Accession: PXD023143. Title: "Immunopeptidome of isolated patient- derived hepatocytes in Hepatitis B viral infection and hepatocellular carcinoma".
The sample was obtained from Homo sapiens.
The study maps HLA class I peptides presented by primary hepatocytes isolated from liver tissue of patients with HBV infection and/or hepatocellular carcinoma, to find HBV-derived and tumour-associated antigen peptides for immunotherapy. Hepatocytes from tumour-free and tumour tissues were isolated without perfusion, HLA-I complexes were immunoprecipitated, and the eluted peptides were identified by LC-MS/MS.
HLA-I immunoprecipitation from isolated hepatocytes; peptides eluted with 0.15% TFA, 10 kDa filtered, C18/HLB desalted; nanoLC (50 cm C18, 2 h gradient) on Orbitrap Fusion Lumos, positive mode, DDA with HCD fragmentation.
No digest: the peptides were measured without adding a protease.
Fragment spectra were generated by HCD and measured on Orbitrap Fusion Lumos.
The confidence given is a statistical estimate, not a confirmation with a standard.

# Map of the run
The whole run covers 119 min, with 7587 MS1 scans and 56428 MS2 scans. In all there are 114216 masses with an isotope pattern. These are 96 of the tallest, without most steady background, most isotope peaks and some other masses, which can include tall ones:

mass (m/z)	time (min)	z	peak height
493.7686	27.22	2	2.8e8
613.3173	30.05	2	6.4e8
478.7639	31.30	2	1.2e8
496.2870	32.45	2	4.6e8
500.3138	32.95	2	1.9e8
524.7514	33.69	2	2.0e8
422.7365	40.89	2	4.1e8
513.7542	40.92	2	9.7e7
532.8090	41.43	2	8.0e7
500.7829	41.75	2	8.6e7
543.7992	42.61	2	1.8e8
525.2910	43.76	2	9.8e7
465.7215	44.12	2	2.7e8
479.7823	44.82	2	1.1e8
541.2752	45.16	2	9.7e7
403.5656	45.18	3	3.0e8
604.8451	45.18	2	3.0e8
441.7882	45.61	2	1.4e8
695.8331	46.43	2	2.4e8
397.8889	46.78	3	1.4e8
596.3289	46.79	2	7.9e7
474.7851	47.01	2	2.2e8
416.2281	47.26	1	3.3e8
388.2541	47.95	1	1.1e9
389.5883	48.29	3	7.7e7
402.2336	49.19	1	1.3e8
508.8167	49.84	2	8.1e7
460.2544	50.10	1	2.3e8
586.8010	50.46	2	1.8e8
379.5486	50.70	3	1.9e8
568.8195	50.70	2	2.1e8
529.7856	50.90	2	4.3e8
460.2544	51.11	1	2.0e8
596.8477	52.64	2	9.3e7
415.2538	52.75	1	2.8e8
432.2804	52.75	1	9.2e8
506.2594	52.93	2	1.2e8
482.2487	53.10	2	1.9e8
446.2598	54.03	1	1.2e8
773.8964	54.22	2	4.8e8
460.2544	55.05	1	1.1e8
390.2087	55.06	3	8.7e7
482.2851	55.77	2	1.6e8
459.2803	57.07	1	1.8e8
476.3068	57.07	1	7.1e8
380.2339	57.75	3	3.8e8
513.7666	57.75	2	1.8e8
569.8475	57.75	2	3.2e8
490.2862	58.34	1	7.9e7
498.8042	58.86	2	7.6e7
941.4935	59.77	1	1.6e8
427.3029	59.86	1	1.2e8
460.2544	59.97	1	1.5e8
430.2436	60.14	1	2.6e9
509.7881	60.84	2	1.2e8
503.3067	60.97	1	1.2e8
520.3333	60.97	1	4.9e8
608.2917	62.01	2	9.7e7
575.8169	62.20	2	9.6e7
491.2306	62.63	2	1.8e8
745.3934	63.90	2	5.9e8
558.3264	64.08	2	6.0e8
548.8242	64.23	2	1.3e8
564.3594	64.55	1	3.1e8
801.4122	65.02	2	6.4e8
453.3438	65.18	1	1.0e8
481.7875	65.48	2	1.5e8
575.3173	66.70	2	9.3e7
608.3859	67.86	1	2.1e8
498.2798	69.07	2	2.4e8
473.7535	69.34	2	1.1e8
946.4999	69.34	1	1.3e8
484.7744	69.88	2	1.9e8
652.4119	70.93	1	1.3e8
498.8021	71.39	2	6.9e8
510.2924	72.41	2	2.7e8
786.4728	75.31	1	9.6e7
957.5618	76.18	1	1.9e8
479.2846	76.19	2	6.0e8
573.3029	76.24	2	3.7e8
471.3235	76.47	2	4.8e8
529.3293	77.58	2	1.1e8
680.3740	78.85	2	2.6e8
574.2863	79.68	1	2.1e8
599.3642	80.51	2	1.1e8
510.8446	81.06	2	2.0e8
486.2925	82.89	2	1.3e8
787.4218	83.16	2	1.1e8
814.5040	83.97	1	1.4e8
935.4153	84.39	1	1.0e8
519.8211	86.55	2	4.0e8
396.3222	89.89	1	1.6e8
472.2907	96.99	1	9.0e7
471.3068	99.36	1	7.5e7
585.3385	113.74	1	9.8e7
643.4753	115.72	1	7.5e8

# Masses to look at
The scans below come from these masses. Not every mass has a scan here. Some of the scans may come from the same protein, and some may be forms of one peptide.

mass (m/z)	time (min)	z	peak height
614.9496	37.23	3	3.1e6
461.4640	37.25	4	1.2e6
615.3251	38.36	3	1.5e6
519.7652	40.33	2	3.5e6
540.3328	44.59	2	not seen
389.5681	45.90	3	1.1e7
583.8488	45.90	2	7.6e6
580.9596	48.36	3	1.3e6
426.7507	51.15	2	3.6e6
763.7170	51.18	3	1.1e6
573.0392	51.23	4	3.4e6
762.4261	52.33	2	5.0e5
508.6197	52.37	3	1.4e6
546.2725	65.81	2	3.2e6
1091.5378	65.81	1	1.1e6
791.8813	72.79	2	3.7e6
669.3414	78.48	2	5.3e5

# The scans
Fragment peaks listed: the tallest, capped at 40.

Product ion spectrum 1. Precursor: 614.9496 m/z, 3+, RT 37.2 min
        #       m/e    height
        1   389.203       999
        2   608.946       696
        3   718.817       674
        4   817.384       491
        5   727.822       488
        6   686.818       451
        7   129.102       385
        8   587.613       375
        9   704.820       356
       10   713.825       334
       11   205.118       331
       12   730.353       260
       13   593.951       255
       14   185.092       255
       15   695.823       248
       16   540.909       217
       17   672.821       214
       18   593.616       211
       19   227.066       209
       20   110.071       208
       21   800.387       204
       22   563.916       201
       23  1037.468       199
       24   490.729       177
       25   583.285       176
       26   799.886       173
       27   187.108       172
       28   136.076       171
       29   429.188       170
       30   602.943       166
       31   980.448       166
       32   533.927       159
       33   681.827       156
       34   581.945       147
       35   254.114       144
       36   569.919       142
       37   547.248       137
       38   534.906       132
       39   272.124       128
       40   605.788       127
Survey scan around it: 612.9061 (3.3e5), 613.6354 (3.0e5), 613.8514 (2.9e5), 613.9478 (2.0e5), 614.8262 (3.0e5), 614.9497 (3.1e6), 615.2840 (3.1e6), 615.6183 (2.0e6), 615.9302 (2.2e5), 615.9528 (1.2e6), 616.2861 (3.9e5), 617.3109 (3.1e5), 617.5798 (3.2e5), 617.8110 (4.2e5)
Likeliest peptide: EDGTKM[Oxidation]KGYSFGHPSSV
Confidence: secure
Could also be: none close
Peak identities: y2 205.118, y4 389.203, y6 583.285, y7 730.353, y8 817.384, y9 980.448, y9²⁺ 490.729, y10 1037.468, y15²⁺ 799.886, b13²⁺ 727.822, y2-H2O 187.108, b2-H2O 227.066, b13-H2O²⁺ 718.817, precursor-CH4SO³⁺ 593.616, precursor-H2O³⁺ 608.946, int(PS) 185.092, int(PSS-H2O) 254.114, int(PSS) 272.124, int(SFGH) 429.188, immonium H 110.071, immonium Y 136.076, precursor-CH4SO³⁺ isotope 593.951, y15²⁺ isotope 800.387

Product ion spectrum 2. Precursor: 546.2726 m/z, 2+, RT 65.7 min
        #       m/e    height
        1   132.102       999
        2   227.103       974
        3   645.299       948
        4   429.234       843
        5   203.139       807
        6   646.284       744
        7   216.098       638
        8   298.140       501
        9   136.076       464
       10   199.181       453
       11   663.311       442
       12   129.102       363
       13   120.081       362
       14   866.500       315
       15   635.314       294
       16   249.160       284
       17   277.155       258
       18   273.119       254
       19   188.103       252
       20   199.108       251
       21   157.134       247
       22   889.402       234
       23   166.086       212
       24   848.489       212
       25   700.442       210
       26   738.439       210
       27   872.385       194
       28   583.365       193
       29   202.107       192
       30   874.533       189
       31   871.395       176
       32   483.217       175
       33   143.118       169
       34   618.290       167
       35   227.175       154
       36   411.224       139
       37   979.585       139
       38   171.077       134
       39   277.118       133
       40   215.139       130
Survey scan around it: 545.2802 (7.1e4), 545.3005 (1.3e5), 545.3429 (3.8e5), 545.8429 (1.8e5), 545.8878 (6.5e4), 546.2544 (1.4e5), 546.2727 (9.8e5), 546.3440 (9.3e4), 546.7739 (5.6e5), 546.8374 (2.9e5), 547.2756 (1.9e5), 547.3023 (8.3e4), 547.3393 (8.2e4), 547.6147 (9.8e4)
Likeliest peptide: NTGLGGYPEAI
Confidence: secure
Could also be: none close
Peak identities: y1 132.102, y2 203.139, y4 429.234, b2 216.098, b3 273.119, b7 663.311, b9 889.402, y4-H2O 411.224, b6-NH3 483.217, b7-H2O 645.299, b7-NH3 646.284, b9-H2O 871.395, b9-NH3 872.385, a2 188.103, a7 635.314, int(PE-CO) 199.108, int(PE) 227.103, int(PEA) 298.140, immonium Y 136.076

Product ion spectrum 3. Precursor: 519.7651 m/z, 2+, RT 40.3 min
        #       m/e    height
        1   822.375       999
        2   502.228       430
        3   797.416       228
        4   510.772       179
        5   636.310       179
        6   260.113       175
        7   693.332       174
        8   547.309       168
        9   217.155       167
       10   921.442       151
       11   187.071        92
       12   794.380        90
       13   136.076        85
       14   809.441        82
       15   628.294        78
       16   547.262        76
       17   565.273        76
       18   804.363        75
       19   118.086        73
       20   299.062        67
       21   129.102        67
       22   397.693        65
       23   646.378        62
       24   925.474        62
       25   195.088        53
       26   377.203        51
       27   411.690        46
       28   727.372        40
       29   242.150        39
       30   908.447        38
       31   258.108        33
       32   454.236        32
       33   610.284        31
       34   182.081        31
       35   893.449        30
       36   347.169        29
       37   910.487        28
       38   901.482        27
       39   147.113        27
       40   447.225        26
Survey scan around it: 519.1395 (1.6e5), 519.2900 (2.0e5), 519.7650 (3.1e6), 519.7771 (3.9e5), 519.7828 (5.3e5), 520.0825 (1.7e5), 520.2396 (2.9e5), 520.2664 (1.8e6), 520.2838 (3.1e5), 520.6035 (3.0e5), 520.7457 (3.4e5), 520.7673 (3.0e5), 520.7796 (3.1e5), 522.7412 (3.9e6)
Likeliest peptide: GHPSSVAGEVV
Confidence: secure
Could also be: none close
Peak identities: y1 118.086, y2 217.155, b2 195.088, b6 565.273, b7 636.310, b8 693.332, b8²⁺ 347.169, b9 822.375, b9²⁺ 411.690, b10 921.442, b6-H2O 547.262, b9-H2O 804.363, a9 794.380, a10 893.449, int(GE) 187.071, int(AGE) 258.108
Apparently also in the isolation window: QTYVGITEK (2+, m/z 519.78): y1 147.113, y3 377.203, y5 547.309, y6 646.378, y7 809.441, y8 910.487

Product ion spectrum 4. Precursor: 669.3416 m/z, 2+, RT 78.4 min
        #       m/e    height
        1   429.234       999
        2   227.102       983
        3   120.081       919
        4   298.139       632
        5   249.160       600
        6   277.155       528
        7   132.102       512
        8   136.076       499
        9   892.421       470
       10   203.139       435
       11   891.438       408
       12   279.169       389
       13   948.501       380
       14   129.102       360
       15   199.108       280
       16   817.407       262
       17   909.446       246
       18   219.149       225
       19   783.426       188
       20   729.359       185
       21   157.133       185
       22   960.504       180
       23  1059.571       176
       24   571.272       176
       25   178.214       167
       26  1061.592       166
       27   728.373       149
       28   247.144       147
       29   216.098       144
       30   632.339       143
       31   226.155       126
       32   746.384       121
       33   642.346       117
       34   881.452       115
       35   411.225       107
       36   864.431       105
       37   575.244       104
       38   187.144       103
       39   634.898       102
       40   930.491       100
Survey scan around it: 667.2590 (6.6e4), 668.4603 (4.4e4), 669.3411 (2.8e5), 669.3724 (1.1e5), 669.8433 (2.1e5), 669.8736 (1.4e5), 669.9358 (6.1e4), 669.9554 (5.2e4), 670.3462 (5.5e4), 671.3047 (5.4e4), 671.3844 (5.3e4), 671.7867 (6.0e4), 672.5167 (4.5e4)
Against scan 2, the neutral mass is about 246.14 Da heavier. The peaks in common include scan 2's y1, y2 and y4. Shifted by that mass: scan 2's b7 to 909.446 (b9 here).
Likeliest peptide: VFNTGLGGYPEAI
Confidence: secure
Could also be: none close
Peak identities: y1 132.102, y2 203.139, y4 429.234, b2 247.144, b6 632.339, b8 746.384, b9 909.446, y4-H2O 411.225, b8-H2O 728.373, b8-NH3 729.359, b9-H2O 891.438, b9-NH3 892.421, a2 219.149, a9 881.452, int(PE-CO) 199.108, int(NT) 216.098, int(PE) 227.102, int(PEA) 298.139, immonium F 120.081, immonium Y 136.076

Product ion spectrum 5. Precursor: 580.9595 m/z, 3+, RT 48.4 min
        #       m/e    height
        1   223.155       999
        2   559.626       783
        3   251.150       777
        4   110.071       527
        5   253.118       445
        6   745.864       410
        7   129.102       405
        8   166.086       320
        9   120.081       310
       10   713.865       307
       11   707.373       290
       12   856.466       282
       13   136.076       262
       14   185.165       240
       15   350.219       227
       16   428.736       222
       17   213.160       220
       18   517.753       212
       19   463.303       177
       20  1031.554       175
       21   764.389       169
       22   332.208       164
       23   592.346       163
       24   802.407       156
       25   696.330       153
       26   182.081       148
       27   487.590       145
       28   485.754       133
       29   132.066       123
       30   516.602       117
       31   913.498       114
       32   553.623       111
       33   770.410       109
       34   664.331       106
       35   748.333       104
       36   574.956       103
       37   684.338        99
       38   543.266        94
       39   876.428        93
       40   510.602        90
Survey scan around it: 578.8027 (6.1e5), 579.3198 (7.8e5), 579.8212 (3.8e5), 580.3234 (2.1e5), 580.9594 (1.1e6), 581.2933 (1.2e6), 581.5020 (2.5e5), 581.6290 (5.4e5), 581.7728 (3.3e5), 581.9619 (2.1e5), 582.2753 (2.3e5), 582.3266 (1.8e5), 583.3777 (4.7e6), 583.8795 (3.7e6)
Likeliest peptide: HIVLEDGTKM[Oxidation]KGYSF
Confidence: secure
Could also be: none close
Peak identities: y1 166.086, y2 253.118, y6 748.333, y7 876.428, y9²⁺ 517.753, y12²⁺ 696.330, y13²⁺ 745.864, y14²⁺ 802.407, b2 251.150, b3 350.219, b4 463.303, b5 592.346, b6 707.373, b7 764.389, y6-CH4SO 684.338, y9-CH4SO²⁺ 485.754, y12-CH4SO²⁺ 664.331, y13-CH4SO²⁺ 713.865, y14-CH4SO²⁺ 770.410, b3-H2O 332.208, a2 223.155, precursor-CH4SO³⁺ 559.626, precursor-H2O³⁺ 574.956, int(IV-CO) 185.165, int(IV) 213.160, immonium H 110.071, immonium F 120.081, immonium Y 136.076

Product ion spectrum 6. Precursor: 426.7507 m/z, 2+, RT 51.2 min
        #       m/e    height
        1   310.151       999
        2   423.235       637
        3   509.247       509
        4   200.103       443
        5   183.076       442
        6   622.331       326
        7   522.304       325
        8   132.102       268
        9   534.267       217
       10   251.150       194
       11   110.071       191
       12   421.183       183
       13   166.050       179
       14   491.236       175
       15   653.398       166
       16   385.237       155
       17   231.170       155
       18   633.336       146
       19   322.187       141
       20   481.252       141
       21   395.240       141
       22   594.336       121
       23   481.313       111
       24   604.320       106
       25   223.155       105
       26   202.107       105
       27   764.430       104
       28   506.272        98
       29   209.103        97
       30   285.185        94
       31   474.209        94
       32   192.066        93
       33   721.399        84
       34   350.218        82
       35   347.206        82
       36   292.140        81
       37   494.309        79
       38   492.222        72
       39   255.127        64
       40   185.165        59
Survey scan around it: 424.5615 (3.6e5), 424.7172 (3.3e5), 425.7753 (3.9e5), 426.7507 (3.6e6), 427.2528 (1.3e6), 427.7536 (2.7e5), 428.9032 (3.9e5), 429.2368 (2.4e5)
Likeliest peptide: AQTAHIVL
Confidence: secure
Could also be: none close
Peak identities: y1 132.102, y2 231.170, y4 481.313, y6 653.398, b2 200.103, b5 509.247, b5²⁺ 255.127, b6 622.331, b7 721.399, y7-NH3 764.430, b2-NH3 183.076, b5-H2O 491.236, b5-NH3 492.222, b6-H2O 604.320, a5 481.252, a6 594.336, int(AH) 209.103, int(HI-CO) 223.155, int(HI) 251.150, int(TAH-H2O) 292.140, int(TAH) 310.151, int(AHI) 322.187, int(HIV) 350.218, int(TAHI) 423.235, immonium H 110.071

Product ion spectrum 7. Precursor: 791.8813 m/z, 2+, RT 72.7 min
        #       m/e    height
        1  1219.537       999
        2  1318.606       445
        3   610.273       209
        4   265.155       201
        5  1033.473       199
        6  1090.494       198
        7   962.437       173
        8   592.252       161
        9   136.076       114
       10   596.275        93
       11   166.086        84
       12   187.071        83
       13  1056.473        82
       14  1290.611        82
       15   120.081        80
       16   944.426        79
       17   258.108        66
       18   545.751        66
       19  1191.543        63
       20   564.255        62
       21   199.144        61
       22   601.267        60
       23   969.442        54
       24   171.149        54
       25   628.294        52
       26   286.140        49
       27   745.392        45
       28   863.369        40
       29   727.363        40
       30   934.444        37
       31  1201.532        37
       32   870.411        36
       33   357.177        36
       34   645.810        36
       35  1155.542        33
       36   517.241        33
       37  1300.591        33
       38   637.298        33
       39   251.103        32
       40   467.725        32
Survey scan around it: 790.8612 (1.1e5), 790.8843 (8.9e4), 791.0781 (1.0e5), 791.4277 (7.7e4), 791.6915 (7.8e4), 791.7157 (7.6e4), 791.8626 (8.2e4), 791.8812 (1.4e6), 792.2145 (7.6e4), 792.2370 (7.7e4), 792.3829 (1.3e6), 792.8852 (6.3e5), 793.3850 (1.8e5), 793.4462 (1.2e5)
Likeliest peptide: YSFGHPSSVAGEVVF
Confidence: secure
Could also be: none close
Peak identities: y1 166.086, y2 265.155, b2 251.103, b5 592.252, b8 863.369, b9 962.437, b10 1033.473, b10²⁺ 517.241, b11 1090.494, b11²⁺ 545.751, b12 1219.537, b12²⁺ 610.273, b13 1318.606, b9-H2O 944.426, b12-H2O 1201.532, b12-H2O²⁺ 601.267, b13-H2O 1300.591, a5 564.255, a9 934.444, a12 1191.543, a13 1290.611, int(VV-CO) 171.149, int(GE) 187.071, int(VV) 199.144, int(AGE) 258.108, int(GEV) 286.140, int(VAGE) 357.177, immonium F 120.081, immonium Y 136.076

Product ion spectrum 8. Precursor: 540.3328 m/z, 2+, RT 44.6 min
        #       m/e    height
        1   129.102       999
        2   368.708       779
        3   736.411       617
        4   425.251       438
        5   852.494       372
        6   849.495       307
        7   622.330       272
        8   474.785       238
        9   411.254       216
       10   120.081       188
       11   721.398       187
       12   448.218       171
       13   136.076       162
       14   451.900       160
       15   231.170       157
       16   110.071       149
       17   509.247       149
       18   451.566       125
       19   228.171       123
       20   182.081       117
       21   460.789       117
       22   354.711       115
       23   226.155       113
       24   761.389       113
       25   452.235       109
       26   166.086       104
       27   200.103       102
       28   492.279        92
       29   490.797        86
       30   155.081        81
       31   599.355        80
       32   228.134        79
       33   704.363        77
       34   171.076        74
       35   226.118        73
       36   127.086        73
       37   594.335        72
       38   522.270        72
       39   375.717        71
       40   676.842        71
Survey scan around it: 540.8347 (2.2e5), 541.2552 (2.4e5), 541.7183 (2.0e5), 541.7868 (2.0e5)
Relative to scan 6, this peptide measures about 227.16 Da heavier. Shared peaks include scan 6's y2. Moved by the same mass, divided by the ion's charge: scan 6's b5 to 736.411 (b7 here), b5²⁺ to 368.708 (b7²⁺ here), b6 to 849.495 (b8 here).
Likeliest peptide: VKAQTAHIVL
Confidence: secure
Could also be: none close
Peak identities: y2 231.170, y8 852.494, y9²⁺ 490.797, b2 228.171, b6 599.355, b7 736.411, b7²⁺ 368.708, b8 849.495, b8²⁺ 425.251, b9²⁺ 474.785, int(AQ) 200.103, immonium H 110.071

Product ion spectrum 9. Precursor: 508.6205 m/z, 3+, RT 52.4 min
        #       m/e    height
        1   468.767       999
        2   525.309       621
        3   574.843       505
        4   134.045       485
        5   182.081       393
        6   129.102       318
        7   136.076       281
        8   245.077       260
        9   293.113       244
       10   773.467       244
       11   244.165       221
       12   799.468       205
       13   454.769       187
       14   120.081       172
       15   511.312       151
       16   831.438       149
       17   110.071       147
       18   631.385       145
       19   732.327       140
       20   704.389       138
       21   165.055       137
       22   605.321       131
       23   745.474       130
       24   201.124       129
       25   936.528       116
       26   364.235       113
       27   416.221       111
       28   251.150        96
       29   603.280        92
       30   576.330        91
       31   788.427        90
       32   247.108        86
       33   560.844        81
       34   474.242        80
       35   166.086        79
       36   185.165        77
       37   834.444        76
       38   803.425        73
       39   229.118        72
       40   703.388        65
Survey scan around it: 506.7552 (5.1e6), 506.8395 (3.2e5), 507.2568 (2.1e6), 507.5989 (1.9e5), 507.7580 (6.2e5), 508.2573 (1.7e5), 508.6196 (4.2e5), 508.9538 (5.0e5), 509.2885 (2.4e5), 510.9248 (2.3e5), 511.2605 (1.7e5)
Likeliest peptide: LSVKAQTAHIVLED
Confidence: secure
Could also be: none close
Peak identities: y1 134.045, b2 201.124, b8 799.468, b9 936.528, b9²⁺ 468.767, b10²⁺ 525.309, b11²⁺ 574.843, b12²⁺ 631.385, y2-H2O 245.077, int(HI) 251.150, immonium H 110.071

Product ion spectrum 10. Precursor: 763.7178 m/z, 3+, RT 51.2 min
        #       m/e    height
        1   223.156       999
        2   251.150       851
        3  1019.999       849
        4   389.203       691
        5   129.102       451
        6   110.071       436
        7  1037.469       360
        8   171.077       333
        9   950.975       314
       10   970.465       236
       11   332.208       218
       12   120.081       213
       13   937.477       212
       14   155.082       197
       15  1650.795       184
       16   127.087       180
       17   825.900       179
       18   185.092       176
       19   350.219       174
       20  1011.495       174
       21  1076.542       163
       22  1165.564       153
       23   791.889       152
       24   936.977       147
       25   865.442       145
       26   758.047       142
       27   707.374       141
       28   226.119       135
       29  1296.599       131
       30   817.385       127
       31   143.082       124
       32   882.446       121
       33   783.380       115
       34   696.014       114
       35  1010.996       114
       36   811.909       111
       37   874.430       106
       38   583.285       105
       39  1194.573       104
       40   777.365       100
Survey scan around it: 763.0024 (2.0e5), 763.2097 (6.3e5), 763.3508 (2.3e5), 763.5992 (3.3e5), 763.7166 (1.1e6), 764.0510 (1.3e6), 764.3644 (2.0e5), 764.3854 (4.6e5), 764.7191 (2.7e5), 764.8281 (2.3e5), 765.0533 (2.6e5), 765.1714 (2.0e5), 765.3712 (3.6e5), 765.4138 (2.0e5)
Compared with scan 1, this peptide measures about 446.30 Da heavier. Recurring here: scan 1's y4, y6, y8 and y10. Shifted by that mass, divided by the ion's charge: scan 1's b13²⁺ to 950.975 (b17²⁺ here).
Likeliest peptide: HIVLEDGTKMKGYSFGHPSSV
Confidence: secure
Could also be: none close
Peak identities: y4 389.203, y6 583.285, y8 817.385, y10 1037.469, y11 1165.564, y12 1296.599, y15²⁺ 791.889, y18²⁺ 970.465, y19²⁺ 1019.999, y20²⁺ 1076.542, b2 251.150, b3 350.219, b6 707.374, b8 865.442, b16²⁺ 882.446, b17²⁺ 950.975, y15-NH3²⁺ 783.380, y19-H2O²⁺ 1010.996, y19-NH3²⁺ 1011.495, b3-H2O 332.208, a2 223.156, precursor-NH3³⁺ 758.047, int(PS) 185.092, immonium H 110.071, immonium F 120.081

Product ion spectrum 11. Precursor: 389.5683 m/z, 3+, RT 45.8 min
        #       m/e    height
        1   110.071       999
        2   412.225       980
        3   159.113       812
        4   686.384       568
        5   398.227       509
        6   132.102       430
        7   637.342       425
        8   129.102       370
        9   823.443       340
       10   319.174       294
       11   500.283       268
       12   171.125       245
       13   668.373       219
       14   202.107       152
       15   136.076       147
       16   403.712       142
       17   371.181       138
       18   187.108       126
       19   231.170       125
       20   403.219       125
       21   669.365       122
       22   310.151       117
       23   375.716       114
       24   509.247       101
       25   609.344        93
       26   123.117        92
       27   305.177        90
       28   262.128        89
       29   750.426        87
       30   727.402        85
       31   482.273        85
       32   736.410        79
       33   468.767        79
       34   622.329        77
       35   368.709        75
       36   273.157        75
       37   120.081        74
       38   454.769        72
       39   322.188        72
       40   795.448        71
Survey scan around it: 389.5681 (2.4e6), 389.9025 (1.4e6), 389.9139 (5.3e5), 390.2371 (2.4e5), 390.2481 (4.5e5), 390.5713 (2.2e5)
Compared with scan 8, the neutral mass is about 87.03 Da heavier. Recurring here: scan 8's y2. Moved by the same mass, divided by the ion's charge: that scan's b6 to 686.384 (b7 here), b7 to 823.443 (b8 here), b7²⁺ to 412.225 (b8²⁺ here), b8²⁺ to 468.767 (b9²⁺ here).
Likeliest peptide: SVKAQTAHIVL
Confidence: secure
Could also be: none close
Peak identities: y1 132.102, y2 231.170, b2 187.108, b7 686.384, b8 823.443, b8²⁺ 412.225, b9²⁺ 468.767, b7-H2O 668.373, b8-H2O²⁺ 403.219, b8-NH3²⁺ 403.712, a2 159.113, a8 795.448, int(TAH) 310.151, int(AHI) 322.188, immonium H 110.071

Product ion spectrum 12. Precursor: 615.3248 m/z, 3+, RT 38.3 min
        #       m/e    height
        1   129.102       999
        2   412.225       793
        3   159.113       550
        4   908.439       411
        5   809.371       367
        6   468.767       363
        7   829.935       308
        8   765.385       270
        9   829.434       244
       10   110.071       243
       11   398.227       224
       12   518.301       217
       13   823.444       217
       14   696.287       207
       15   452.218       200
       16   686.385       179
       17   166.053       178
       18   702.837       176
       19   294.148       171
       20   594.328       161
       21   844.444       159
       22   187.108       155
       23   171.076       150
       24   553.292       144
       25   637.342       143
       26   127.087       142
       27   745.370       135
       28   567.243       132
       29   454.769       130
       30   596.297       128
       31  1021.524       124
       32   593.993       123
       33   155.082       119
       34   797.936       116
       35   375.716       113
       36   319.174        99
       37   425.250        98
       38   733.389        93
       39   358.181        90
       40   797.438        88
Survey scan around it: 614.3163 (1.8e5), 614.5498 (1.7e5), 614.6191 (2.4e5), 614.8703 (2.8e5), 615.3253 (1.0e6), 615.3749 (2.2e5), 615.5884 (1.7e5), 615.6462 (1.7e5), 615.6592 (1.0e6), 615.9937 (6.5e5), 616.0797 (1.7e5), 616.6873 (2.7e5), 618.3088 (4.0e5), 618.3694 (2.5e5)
Compared with scan 11, the neutral mass is about 677.27 Da heavier. The peaks in common include scan 11's b2, b7, b8, b8²⁺ and b9²⁺. Moved by the same mass: scan 11's y1 to 809.371 (y7 here), y2 to 908.439 (y8 here).
Likeliest peptide: SVKAQTAHIVLEDGTKM[Oxidation]
Confidence: secure
Could also be: none close
Peak identities: y1 166.053, y2 294.148, y4 452.218, y5 567.243, y6 696.287, y7 809.371, y8 908.439, y9 1021.524, y14²⁺ 765.385, y15²⁺ 829.434, y15³⁺ 553.292, b2 187.108, b7 686.385, b8 823.444, b8²⁺ 412.225, b9²⁺ 468.767, b10²⁺ 518.301, y7-CH4SO 745.370, y8-CH4SO 844.444, y14-CH4SO²⁺ 733.389, y15-CH4SO²⁺ 797.438, a2 159.113, precursor-CH4SO³⁺ 593.993, immonium H 110.071, precursor-CH4SO³⁺ isotope 594.328, y15-CH4SO²⁺ isotope 797.936, y15²⁺ isotope 829.935

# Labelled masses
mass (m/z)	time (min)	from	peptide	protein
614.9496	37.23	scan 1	EDGTKM[Oxidation]KGYSFGHPSSV	CPS1
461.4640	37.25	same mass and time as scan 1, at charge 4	EDGTKM[Oxidation]KGYSFGHPSSV	CPS1
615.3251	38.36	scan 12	SVKAQTAHIVLEDGTKM[Oxidation]	CPS1
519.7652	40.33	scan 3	GHPSSVAGEVV	CPS1
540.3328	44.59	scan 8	VKAQTAHIVL	CPS1
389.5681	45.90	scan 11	SVKAQTAHIVL	CPS1
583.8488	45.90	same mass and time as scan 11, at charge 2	SVKAQTAHIVL	CPS1
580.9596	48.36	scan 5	HIVLEDGTKM[Oxidation]KGYSF	CPS1
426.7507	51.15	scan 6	AQTAHIVL	CPS1
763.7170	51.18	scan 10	HIVLEDGTKMKGYSFGHPSSV	CPS1
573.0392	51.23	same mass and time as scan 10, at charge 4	HIVLEDGTKMKGYSFGHPSSV	CPS1
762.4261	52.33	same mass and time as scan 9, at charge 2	LSVKAQTAHIVLED	CPS1
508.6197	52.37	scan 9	LSVKAQTAHIVLED	CPS1
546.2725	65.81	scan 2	NTGLGGYPEAI	CPS1
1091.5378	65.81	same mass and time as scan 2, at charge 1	NTGLGGYPEAI	CPS1
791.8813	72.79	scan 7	YSFGHPSSVAGEVVF	CPS1
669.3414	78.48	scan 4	VFNTGLGGYPEAI	CPS1

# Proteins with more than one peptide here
- Scans 1, 2, 3, 4, 5, 6, 7, 8, 9, 10, 11 and 12: 12 peptides of Carbamoyl-phosphate synthase [ammonia], mitochondrial (CPS1, P31327). These scans cover residues 39-84 of its 1500 residues.